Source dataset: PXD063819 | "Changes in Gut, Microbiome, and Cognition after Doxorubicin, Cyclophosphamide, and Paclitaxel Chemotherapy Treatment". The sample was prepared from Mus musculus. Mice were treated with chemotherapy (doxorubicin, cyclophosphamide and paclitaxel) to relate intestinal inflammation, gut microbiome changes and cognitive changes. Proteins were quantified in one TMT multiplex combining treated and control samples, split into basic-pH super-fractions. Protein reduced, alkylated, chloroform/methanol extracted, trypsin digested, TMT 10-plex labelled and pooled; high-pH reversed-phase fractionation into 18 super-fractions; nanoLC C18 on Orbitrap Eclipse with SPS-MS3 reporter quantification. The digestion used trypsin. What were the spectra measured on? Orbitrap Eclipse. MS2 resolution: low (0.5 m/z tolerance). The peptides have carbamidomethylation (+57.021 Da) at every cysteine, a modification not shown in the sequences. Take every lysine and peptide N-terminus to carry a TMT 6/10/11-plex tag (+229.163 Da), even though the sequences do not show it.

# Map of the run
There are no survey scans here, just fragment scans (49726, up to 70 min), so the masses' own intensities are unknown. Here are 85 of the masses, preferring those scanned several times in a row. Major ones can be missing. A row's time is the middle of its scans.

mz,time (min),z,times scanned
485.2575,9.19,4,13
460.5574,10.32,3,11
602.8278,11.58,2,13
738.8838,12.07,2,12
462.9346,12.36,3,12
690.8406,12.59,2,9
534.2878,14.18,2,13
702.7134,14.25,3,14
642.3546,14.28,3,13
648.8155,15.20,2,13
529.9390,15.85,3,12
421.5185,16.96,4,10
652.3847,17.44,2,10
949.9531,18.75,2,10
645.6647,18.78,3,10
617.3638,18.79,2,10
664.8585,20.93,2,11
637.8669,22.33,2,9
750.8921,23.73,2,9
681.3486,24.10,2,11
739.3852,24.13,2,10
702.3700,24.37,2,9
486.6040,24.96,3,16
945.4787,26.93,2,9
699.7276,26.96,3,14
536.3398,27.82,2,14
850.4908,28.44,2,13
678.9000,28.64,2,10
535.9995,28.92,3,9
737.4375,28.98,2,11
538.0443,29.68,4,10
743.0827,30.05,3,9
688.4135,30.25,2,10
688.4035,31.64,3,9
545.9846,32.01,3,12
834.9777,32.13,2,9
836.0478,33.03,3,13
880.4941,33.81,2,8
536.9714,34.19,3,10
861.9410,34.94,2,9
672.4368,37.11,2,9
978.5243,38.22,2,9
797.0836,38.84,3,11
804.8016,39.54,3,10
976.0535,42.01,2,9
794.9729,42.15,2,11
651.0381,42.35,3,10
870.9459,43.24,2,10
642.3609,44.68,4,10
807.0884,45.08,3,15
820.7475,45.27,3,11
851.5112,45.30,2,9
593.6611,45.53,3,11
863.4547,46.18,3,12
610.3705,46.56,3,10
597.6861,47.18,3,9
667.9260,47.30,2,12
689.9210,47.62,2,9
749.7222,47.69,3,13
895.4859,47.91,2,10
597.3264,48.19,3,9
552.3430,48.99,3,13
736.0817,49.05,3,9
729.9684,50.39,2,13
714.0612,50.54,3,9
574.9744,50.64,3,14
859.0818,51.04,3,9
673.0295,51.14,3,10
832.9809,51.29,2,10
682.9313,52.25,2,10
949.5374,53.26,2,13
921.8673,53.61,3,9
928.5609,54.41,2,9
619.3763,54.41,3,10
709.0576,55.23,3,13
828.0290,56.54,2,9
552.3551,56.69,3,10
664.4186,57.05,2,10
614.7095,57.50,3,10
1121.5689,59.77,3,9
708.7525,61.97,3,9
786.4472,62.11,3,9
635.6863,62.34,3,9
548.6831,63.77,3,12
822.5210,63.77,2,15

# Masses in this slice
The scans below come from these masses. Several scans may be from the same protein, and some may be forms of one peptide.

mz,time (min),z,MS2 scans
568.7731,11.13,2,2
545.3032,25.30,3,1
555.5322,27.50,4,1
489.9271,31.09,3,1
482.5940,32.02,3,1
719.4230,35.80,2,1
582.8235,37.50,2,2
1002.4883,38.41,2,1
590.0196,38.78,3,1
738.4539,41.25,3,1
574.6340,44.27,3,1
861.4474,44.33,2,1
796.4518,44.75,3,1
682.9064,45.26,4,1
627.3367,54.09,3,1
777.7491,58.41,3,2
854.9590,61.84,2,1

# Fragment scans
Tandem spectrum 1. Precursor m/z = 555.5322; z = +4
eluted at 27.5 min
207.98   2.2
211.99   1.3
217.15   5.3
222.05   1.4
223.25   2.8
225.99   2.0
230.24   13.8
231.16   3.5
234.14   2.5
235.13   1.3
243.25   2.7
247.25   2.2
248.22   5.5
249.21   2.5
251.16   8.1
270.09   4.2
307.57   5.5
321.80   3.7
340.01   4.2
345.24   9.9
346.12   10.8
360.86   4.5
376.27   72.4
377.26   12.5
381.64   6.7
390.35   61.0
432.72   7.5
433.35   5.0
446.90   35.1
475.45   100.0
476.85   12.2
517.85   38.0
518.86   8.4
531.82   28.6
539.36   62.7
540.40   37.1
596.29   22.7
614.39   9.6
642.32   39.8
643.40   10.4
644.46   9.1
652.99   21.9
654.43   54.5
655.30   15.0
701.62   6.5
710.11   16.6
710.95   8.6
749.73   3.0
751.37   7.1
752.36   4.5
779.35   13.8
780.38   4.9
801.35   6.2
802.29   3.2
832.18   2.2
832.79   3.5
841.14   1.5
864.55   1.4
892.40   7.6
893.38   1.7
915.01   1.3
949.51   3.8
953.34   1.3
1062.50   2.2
Suggested sequence: DCHHLGIQNNFDYK [high]
Matched peaks: 475.45 b6++, 376.27 y1, 539.36 y2, 390.35 b4++, 654.43 y3, 642.32 b3, 446.90 b5++, 531.82 b7++, 596.29 b8++, 652.99 b9++, 710.11 b10++, 655.30 y3 M+1, 779.35 b4, 377.26 y1 M+1, 643.40 b3 M+1, 345.24 b1, 614.39 a3, 892.40 b5, 751.37 a4, 801.35 y4, 780.38 b4 M+1, 949.51 b6, 321.80 b3++, 802.29 y4 M+1, 1062.50 b7, 893.38 b5 M+1

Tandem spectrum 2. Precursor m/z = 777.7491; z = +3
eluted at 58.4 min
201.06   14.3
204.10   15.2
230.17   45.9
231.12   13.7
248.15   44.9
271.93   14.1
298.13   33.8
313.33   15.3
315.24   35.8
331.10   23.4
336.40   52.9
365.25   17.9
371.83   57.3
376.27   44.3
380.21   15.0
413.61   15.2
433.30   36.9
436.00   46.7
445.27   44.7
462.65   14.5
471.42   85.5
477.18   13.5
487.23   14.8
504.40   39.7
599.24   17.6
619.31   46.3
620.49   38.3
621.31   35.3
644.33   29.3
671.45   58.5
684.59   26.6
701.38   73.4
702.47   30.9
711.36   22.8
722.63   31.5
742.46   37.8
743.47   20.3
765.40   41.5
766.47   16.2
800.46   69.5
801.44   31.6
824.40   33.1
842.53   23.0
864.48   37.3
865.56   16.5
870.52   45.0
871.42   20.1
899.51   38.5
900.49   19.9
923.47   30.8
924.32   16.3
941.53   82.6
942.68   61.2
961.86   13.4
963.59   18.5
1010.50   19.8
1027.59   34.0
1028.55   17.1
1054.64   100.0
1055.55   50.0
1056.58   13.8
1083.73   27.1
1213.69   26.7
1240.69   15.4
Suggested sequence: TNPEAQALWQVVGSSVIM[Oxidation]R [high]
Matched peaks: 1054.64 b8, 941.53 b7, 942.68 b7 M+1, 671.45 b4, 1055.55 b8 M+1, 870.52 b6, 445.27 b2, 765.40 y7, 899.51 b15++, 742.46 b5, 864.48 y8, 842.53 a6, 743.47 b5 M+1, 871.42 b6 M+1, 963.59 y9, 865.56 y8 M+1, 766.47 y7 M+1, 1240.69 b9, 271.93 b3++

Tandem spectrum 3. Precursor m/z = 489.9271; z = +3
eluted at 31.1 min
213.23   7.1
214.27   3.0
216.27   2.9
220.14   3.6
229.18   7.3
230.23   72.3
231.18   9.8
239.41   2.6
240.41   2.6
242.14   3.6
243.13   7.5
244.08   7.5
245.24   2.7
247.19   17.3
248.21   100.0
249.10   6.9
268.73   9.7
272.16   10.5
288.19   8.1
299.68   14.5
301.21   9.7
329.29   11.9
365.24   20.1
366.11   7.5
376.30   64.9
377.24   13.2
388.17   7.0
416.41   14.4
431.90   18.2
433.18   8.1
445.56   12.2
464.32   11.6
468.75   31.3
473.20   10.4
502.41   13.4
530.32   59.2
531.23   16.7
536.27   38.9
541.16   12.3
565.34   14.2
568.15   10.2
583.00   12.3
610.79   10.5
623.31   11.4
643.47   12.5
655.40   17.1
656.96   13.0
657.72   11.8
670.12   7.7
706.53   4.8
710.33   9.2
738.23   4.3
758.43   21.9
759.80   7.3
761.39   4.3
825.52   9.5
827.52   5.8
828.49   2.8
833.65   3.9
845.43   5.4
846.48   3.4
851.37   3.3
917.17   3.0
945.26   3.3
Suggested sequence: WNIDSSCK [high]
Matched peaks: 376.30 y1, 530.32 b2, 536.27 y2, 758.43 b4, 531.23 b2 M+1, 416.41 b1, 502.41 a2, 377.24 y1 M+1, 643.47 b3, 623.31 y3, 268.73 y2++, 825.52 y5, 710.33 y4, 827.52 b5-H2O, 845.43 b5, 846.48 b5 M+1, 828.49 b5-H2O M+1

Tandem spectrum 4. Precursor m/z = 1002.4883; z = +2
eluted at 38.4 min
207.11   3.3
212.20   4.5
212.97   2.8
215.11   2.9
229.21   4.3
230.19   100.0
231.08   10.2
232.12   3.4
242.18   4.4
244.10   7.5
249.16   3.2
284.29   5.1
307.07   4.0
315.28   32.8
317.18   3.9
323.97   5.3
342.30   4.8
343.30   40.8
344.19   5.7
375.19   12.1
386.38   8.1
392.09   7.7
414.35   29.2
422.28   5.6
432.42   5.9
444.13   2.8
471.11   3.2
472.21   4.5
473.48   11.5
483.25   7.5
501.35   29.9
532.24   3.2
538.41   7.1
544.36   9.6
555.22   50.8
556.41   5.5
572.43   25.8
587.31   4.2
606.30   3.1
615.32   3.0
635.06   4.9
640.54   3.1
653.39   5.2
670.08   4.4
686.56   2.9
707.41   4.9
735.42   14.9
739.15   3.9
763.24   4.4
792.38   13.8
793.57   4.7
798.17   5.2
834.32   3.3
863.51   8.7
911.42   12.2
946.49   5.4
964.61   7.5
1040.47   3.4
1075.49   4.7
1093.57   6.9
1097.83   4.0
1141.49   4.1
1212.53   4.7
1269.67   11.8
Suggested sequence: LASAYGATELQDYCGR [high]
Matched peaks: 555.22 y4, 343.30 b1, 315.28 a1, 501.35 b3, 414.35 b2, 572.43 b4, 735.42 b5, 792.38 b6, 911.42 y7, 375.19 y3-NH3, 1269.67 y11, 473.48 a3, 544.36 a4, 863.51 b7, 386.38 a2, 392.09 y3, 964.61 b8, 483.25 b3-H2O, 1093.57 b9, 556.41 y4 M+1, 946.49 b8-H2O, 707.41 a5, 793.57 b6 M+1, 1075.49 b9-H2O, 1212.53 y10, 1141.49 y9, 232.12 y2, 1040.47 y8, 215.11 y2-NH3

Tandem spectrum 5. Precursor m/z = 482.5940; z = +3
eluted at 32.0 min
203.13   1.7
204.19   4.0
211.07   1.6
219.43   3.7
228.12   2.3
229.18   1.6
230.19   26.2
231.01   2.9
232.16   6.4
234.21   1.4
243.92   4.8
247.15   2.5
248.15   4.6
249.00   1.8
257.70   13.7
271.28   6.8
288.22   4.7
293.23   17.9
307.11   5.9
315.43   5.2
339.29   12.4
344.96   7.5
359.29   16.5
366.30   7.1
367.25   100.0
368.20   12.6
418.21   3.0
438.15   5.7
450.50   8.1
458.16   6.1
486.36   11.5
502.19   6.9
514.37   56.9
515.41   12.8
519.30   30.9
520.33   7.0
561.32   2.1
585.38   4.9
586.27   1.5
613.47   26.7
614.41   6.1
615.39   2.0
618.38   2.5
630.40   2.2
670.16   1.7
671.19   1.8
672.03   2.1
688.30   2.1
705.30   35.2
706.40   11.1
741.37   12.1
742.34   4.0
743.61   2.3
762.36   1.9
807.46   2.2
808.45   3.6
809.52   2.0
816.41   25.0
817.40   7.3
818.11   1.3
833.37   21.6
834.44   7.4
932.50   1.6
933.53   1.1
Suggested sequence: HFVQWCALR [high]
Matched peaks: 367.25 b1, 514.37 b2, 705.30 y5, 519.30 y4, 613.47 b3, 816.41 y6-NH3, 833.37 y6, 359.29 y3, 257.70 b2++, 515.41 b2 M+1, 368.20 b1 M+1, 339.29 a1, 741.37 b4, 486.36 a2, 706.40 y5 M+1, 834.44 y6 M+1, 817.40 y6-NH3 M+1, 520.33 y4 M+1, 614.41 b3 M+1, 585.38 a3, 288.22 y2, 742.34 b4 M+1, 932.50 y7, 933.53 y7 M+1

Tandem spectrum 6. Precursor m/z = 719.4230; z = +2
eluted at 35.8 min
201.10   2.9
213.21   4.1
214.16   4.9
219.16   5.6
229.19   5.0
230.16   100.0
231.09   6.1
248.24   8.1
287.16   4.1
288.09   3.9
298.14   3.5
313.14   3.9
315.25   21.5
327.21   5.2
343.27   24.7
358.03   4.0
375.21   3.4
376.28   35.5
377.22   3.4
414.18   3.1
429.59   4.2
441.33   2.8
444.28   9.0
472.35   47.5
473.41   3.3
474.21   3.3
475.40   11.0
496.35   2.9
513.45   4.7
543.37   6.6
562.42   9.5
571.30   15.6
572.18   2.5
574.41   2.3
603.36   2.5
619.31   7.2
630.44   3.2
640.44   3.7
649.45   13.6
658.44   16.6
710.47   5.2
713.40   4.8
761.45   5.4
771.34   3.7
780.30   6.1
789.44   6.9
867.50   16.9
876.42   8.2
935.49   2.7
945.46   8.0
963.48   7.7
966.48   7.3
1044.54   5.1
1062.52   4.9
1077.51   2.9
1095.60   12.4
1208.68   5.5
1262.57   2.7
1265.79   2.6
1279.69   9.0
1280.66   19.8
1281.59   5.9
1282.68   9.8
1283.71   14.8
Suggested sequence: IEVSMSSVK [high]
Matched peaks: 472.35 b2, 376.28 y1, 343.27 b1, 315.25 a1, 867.50 y6, 658.44 b4, 571.30 b3, 649.45 y4, 1095.60 y8, 475.40 y2, 562.42 y3, 444.28 a2, 876.42 b6, 945.46 b7-H2O, 963.48 b7, 966.48 y7, 789.44 b5, 543.37 a3, 761.45 a5, 710.47 precursor-H2O++, 1044.54 b8-H2O, 1062.52 b8, 640.44 b4-H2O, 771.34 b5-H2O, 377.22 y1 M+1, 473.41 b2 M+1, 630.44 a4, 1077.51 y8-H2O, 935.49 a7, 572.18 b3 M+1

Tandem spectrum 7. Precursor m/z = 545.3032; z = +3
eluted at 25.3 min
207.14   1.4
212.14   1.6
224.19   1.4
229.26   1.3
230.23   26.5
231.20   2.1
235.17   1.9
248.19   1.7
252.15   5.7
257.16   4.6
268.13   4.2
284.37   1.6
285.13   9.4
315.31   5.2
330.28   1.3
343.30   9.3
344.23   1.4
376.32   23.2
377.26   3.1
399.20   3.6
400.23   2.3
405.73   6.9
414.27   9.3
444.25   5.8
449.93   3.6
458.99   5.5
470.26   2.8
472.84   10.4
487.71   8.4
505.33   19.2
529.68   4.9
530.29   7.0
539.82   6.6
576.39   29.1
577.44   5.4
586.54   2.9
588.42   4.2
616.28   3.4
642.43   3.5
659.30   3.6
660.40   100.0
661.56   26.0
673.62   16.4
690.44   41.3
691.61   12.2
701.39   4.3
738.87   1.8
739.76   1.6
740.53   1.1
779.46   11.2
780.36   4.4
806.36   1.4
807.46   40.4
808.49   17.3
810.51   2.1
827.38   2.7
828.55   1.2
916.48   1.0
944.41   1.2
Suggested sequence: LTTDFHNAEK [high]
Matched peaks: 660.40 b4, 690.44 y4, 807.46 b5, 576.39 y3, 661.56 b4 M+1, 376.32 y1, 505.33 y2, 808.49 b5 M+1, 691.61 y4 M+1, 779.46 a5, 472.84 b6++, 343.30 b1, 414.27 y5++, 487.71 y6++, 444.25 b2, 577.44 y3 M+1, 315.31 a1, 642.43 b4-H2O, 377.26 y1 M+1, 827.38 y5, 828.55 y5 M+1

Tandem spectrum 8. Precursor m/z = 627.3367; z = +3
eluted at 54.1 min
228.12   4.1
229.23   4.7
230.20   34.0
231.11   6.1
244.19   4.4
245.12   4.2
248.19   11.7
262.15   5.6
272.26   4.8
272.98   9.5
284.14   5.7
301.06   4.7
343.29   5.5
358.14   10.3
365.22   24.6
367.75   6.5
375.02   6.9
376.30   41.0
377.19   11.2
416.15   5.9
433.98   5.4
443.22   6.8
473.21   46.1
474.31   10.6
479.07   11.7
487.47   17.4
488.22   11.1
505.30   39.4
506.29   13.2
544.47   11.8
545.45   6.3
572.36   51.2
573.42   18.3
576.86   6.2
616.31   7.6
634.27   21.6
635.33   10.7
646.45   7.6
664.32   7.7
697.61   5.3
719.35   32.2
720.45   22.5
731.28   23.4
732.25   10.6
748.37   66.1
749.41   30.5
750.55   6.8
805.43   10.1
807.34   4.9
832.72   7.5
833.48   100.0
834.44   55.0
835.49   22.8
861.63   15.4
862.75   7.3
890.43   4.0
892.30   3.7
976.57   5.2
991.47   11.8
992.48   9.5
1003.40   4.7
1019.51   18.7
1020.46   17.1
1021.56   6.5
Suggested sequence: QDVFNWLNEEK [high]
Matched peaks: 833.48 b5, 748.37 y4, 834.44 b5 M+1, 572.36 b3, 473.21 b2, 376.30 y1, 505.30 y2, 719.35 b4, 749.41 y4 M+1, 731.28 y4-NH3, 634.27 y3, 1019.51 b6, 573.42 b3 M+1, 506.29 y2 M+1, 377.19 y1 M+1, 635.33 y3 M+1, 474.31 b2 M+1, 732.25 y4-NH3 M+1, 358.14 b1, 616.31 y3-H2O

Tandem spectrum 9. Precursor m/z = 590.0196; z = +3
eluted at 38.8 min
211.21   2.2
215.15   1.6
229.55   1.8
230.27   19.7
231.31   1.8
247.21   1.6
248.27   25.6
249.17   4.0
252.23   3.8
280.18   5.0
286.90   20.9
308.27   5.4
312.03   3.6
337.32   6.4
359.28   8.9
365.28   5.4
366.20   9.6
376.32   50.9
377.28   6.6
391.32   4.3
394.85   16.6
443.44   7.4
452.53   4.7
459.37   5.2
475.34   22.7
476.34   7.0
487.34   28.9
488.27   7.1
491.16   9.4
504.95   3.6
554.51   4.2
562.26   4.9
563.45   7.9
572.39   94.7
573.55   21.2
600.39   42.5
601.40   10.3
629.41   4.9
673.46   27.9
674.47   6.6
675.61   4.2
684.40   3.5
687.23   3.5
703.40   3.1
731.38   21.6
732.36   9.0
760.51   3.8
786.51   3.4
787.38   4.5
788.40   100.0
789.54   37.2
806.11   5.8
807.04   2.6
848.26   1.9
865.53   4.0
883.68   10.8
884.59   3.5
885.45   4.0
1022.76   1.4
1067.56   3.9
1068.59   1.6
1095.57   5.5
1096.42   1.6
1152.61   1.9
Suggested sequence: EQIMGPPITPVK [high]
Matched peaks: 788.40 b5, 572.39 y3, 376.32 y1, 600.39 b3, 789.54 b5 M+1, 487.34 b2, 673.46 y4, 475.34 y2, 731.38 b4, 573.55 y3 M+1, 286.90 y3++, 394.85 b5++, 883.68 y6, 601.40 b3 M+1, 366.20 b4++, 491.16 y7++, 732.36 b4 M+1, 359.28 b1 or y1-NH3, 443.44 b6++, 488.27 b2 M+1, 476.34 y2 M+1, 674.47 y4 M+1, 377.28 y1 M+1, 337.32 y4++, 1095.57 b8, 459.37 a2, 885.45 b6, 884.59 y6 M+1, 786.51 y5, 703.40 a4, 1096.42 b8 M+1

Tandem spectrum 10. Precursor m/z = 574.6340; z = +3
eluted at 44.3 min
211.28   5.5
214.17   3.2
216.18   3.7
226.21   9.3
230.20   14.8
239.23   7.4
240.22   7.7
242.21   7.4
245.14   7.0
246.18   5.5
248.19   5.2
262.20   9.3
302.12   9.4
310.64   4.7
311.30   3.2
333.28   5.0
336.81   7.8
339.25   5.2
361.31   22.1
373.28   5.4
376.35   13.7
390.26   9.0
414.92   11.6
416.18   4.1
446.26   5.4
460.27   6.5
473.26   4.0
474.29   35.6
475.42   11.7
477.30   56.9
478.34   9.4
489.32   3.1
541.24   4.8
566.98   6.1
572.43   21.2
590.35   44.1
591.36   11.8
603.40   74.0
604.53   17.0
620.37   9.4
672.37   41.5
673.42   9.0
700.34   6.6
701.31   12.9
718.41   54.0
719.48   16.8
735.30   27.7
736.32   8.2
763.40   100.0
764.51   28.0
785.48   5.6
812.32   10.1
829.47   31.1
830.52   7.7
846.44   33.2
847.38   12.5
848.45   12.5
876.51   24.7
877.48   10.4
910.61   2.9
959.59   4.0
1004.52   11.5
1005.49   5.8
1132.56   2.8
Suggested sequence: MIECIQQLSQSR [high]
Matched peaks: 763.40 b4, 603.40 b3, 477.30 y4, 718.41 y6, 590.35 y5, 672.37 y11-H2O++, 474.29 b2, 846.44 y7, 829.47 y7-NH3, 764.51 b4 M+1, 876.51 b5, 361.31 b1, 572.43 y5-H2O, 604.53 b3 M+1, 719.48 y6 M+1, 847.38 y7 M+1, 591.36 y5 M+1, 475.42 b2 M+1, 414.92 y7-H2O++, 1004.52 b6, 877.48 b5 M+1, 478.34 y4 M+1, 262.20 y2, 390.26 y3, 830.52 y7-NH3 M+1, 239.23 y4++, 245.14 y2-NH3, 460.27 y4-NH3, 566.98 b7++, 1005.49 b6 M+1, 446.26 a2, 333.28 a1, 959.59 y8, 1132.56 b7

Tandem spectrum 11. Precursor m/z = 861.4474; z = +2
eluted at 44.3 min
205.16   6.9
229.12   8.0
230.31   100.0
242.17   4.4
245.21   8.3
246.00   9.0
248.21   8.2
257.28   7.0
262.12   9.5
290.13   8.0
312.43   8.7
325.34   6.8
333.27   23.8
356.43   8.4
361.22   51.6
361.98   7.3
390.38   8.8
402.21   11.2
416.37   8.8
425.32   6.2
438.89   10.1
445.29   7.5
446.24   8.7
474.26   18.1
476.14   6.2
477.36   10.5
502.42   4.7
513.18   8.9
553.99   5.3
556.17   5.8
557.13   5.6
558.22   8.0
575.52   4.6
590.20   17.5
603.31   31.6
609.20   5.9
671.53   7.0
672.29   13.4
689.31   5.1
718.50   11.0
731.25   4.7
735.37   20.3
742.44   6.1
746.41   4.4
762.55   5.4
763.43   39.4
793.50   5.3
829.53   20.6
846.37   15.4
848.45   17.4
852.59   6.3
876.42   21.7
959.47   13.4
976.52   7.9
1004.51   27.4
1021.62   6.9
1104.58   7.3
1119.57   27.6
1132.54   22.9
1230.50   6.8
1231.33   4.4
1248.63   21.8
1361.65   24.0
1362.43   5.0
The same neutral mass as scan 10, in a different charge state and at about the same time. The peaks in common include that scan's b7, y2, y3, y4, y5, y6, y7 and y8.
Suggested sequence: MIECIQQLSQSR [high]
Matched peaks: 361.22 b1, 763.43 b4, 603.31 b3, 1119.57 y9, 1004.51 b6, 1361.65 y11, 333.27 a1, 1132.54 b7, 1248.63 y10, 876.42 b5, 735.37 a4, 474.26 b2, 590.20 y5, 848.45 a5, 846.37 y7, 672.29 y11-H2O++, 959.47 y8, 718.50 y6, 477.36 y4, 262.12 y2, 390.38 y3, 446.24 a2, 976.52 a6, 1104.58 a7, 1230.50 y10-H2O, 852.59 precursor-H2O++, 1231.33 y10-H2O M+1

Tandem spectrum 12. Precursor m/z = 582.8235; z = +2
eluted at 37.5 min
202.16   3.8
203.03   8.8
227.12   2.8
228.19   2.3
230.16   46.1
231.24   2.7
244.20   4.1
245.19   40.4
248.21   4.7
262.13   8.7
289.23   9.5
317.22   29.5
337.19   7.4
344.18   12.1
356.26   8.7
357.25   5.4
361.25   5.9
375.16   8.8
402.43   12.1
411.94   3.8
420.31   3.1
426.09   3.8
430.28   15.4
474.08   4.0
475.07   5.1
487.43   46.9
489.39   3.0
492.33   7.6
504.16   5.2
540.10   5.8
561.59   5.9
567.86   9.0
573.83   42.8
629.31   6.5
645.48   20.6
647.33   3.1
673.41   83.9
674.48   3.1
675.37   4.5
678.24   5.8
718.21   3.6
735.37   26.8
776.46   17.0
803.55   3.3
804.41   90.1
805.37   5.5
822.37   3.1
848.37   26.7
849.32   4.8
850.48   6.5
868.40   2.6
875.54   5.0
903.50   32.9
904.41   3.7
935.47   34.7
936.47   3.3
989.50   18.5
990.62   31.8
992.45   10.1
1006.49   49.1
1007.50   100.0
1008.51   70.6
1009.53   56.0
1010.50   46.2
Suggested sequence: SLGWMVSR [high]
Matched peaks: 804.41 b5, 673.41 b4, 487.43 b3, 573.83 precursor-H2O++, 903.50 b6, 990.62 b7, 317.22 b1, 735.37 y6, 848.37 y7, 776.46 a5, 430.28 b2, 344.18 y3-NH3, 402.43 a2, 289.23 a1, 262.13 y2, 492.33 y4, 361.25 y3, 805.37 b5 M+1, 875.54 a6, 849.32 y7 M+1, 244.20 y2-H2O, 904.41 b6 M+1, 674.48 b4 M+1

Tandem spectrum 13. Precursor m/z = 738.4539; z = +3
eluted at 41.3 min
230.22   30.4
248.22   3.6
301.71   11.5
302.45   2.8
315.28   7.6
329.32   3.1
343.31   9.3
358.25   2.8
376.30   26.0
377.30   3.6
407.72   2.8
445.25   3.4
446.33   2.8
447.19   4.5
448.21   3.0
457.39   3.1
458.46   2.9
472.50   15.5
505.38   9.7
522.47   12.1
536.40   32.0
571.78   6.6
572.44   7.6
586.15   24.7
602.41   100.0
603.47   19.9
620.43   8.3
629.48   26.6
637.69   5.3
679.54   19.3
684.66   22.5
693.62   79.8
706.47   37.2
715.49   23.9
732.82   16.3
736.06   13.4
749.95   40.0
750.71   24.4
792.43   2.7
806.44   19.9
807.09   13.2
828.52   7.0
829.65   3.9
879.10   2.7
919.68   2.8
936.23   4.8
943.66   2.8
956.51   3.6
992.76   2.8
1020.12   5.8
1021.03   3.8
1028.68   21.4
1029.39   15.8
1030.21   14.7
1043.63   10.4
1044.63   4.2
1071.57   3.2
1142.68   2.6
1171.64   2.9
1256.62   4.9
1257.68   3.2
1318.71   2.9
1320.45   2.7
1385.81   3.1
Suggested sequence: INKEQVSQLLPEK [high]
Matched peaks: 602.41 y3, 693.62 b8++, 749.95 b9++, 536.40 b5++, 629.48 b7++, 376.30 y1, 586.15 b6++, 715.49 y4, 684.66 b8-H2O++, 603.47 y3 M+1, 806.44 b10++, 732.82 precursor-H2O+++, 472.50 b4++, 522.47 y7++, 301.71 y3++, 1043.63 y7, 505.38 y2, 343.31 b1, 620.43 b7-H2O++, 315.28 a1, 828.52 y5, 571.78 y8++, 936.23 y12++, 1044.63 y7 M+1, 829.65 y5 M+1, 956.51 y6, 377.30 y1 M+1, 1071.57 b5, 1385.81 b8, 457.39 b2, 943.66 b4, 919.68 b12++, 879.10 y11++, 1142.68 y8

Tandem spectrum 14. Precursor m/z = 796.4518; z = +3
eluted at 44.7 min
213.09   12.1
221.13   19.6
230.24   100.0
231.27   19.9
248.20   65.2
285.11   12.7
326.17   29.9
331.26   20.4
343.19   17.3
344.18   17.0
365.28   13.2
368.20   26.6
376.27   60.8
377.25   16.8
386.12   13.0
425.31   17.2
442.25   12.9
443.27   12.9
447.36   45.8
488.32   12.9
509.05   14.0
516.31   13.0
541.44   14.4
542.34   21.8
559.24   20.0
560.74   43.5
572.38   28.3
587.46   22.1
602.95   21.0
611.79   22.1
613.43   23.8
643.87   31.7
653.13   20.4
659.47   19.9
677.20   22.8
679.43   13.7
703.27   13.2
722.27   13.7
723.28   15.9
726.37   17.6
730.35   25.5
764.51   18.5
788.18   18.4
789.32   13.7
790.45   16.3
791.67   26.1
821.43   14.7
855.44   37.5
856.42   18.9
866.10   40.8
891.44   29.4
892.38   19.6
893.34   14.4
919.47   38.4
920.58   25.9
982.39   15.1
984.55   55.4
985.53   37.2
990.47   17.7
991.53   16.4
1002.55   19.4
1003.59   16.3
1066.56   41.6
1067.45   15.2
Suggested sequence: TM[Oxidation]QALEFHTVPVEVLAK [high]
Matched peaks: 376.27 y1, 984.55 y7, 447.36 y2, 1066.56 b7, 919.47 b6, 985.53 y7 M+1, 643.87 b9-H2O++, 891.44 y14++ or a6, 920.58 b6 M+1, 542.34 y8++ or y3-H2O, 331.26 b1, 659.47 y4, 377.25 y1 M+1, 790.45 b5, 1067.45 b7 M+1

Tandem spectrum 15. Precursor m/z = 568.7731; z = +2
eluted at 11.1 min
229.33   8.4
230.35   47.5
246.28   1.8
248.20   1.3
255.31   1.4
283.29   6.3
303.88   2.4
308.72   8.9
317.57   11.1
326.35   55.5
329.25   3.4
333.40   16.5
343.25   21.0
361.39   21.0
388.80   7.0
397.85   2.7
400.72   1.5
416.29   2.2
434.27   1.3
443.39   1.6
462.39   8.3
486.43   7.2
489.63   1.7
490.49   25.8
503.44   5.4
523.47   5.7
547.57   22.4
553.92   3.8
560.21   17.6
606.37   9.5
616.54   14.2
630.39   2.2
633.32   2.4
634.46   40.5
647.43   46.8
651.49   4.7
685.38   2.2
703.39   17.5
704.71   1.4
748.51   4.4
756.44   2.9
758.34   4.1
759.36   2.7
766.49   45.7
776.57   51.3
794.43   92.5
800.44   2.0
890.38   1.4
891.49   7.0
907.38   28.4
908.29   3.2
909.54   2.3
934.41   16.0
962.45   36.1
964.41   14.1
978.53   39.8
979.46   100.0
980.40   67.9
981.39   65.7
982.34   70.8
Suggested sequence: MEGSCPAR [high]
Matched peaks: 794.43 b5, 776.57 y7, 647.43 y6, 634.46 b4, 962.45 b7, 490.49 b2, 547.57 b3, 343.25 y3, 361.39 b1, 560.21 precursor-H2O++, 333.40 a1, 616.54 b4-H2O, 606.37 a4, 229.33 y2-NH3, 462.39 a2, 486.43 y4-NH3, 388.80 y7++, 891.49 b6, 503.44 y4, 758.34 y7-H2O, 630.39 y6-NH3, 246.28 y2

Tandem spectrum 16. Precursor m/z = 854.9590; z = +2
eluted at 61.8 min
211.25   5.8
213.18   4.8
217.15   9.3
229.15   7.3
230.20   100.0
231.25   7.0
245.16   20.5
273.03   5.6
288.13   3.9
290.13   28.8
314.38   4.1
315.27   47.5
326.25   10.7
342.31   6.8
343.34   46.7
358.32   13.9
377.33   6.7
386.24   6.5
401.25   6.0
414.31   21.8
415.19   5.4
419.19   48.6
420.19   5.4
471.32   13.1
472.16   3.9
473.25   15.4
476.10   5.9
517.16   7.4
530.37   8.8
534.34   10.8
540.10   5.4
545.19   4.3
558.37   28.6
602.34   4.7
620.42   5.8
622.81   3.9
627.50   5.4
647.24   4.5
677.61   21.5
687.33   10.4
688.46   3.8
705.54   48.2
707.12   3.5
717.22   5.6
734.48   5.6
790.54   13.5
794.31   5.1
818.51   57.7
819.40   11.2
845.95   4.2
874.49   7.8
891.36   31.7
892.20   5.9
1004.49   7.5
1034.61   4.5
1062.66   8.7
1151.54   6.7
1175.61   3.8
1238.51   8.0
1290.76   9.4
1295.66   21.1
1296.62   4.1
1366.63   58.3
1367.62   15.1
Suggested sequence: IAGSFLPFLDEDR [high]
Matched peaks: 1366.63 y12, 818.51 b6, 419.19 y3, 705.54 b5, 315.27 a1, 343.34 b1, 891.36 y7, 290.13 y2, 558.37 b4, 414.31 b2, 1295.66 y11, 1367.62 y12 M+1, 790.54 a6, 471.32 b3, 819.40 b6 M+1, 534.34 y4, 687.33 b5-H2O, 1290.76 b10, 530.37 a4, 1062.66 b8, 1238.51 y10, 874.49 y7-NH3, 1004.49 y8, 517.16 y4-NH3, 1151.54 y9, 386.24 a2, 401.25 y3-H2O, 892.20 y7 M+1, 415.19 b2 M+1, 420.19 y3 M+1, 794.31 y6, 1034.61 a8, 647.24 y5, 845.95 precursor-H2O++, 1296.62 y11 M+1, 472.16 b3 M+1, 1175.61 b9, 688.46 b5-H2O M+1

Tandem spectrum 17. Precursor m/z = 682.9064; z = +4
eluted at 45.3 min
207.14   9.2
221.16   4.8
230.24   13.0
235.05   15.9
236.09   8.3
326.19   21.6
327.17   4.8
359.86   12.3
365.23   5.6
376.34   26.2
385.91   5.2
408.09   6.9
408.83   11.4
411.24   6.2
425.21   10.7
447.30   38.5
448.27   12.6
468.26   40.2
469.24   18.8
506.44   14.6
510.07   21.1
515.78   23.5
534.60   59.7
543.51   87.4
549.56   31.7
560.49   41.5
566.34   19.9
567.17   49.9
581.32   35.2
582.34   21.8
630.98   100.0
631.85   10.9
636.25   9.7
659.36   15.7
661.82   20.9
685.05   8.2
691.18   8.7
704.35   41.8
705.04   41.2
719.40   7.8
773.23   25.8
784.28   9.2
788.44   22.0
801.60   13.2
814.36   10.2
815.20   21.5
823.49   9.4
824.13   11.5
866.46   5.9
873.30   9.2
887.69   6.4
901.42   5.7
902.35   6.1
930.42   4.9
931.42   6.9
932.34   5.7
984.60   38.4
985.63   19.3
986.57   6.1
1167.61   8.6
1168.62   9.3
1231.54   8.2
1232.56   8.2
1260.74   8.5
Against scan 14, this peptide measures about 341.26 Da heavier. The peaks in common include that scan's y1, y2, y4 and y7. Moved by the same mass: scan 14's b6 to 1260.74 (b7 here).
Suggested sequence: KTMQALEFHTVPVEVLAK [high]
Matched peaks: 630.98 b7++, 704.35 b8++, 560.49 y3, 447.30 y2, 984.60 y7, 549.56 b10+++, 376.34 y1, 773.23 b9++, 515.78 b9+++, 788.44 y5, 661.82 y10++, 566.34 b6++, 985.63 y7 M+1, 659.36 y4, 801.60 b3-H2O, 448.27 y2 M+1, 823.49 b10++, 873.30 b11++, 1260.74 b7, 887.69 y6, 930.42 b4-NH3

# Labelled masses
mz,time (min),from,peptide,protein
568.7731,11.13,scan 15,MEGSCPAR,Tfrc
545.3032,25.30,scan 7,LTTDFHNAEK,Tfrc
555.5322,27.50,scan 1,DCHHLGIQNNFDYK,Samhd1
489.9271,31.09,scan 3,WNIDSSCK,Tfrc
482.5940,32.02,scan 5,HFVQWCALR,Samhd1
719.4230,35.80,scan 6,IEVSMSSVK,Lgals3bp
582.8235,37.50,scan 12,SLGWMVSR,Lgals3bp
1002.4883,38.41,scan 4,LASAYGATELQDYCGR,Lgals3bp
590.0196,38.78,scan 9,EQIMGPPITPVK,Samhd1
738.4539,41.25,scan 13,INKEQVSQLLPEK,Samhd1
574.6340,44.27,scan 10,MIECIQQLSQSR,Samhd1
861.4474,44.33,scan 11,MIECIQQLSQSR,Samhd1
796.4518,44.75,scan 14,TM[Oxidation]QALEFHTVPVEVLAK,Lgals3bp
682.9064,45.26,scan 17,KTMQALEFHTVPVEVLAK,Lgals3bp
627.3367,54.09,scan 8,QDVFNWLNEEK,Ppp6r1
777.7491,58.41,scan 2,TNPEAQALWQVVGSSVIM[Oxidation]R,Lgals3bp
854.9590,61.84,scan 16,IAGSFLPFLDEDR,Samhd1

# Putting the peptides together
- Scans 1, 5, 9, 10, 11, 13 and 16: 6 peptides of Deoxynucleoside triphosphate triphosphohydrolase SAMHD1 (Samhd1, Q60710). These scans cover residues 105-117, 132-143, 302-313, 351-364, 574-586 and 610-618 of its 658 residues.
- Scans 2, 4, 6, 12, 14 and 17: 6 peptides of Galectin-3-binding protein (Lgals3bp, Q07797). These scans cover residues 105-112, 178-196, 217-225, 230-245 and 376-393 of its 577 residues.
- Scans 3, 7 and 15: 3 peptides of Transferrin receptor protein 1 (Tfrc, Q62351). These scans cover residues 351-366 and 659-668 of its 763 residues.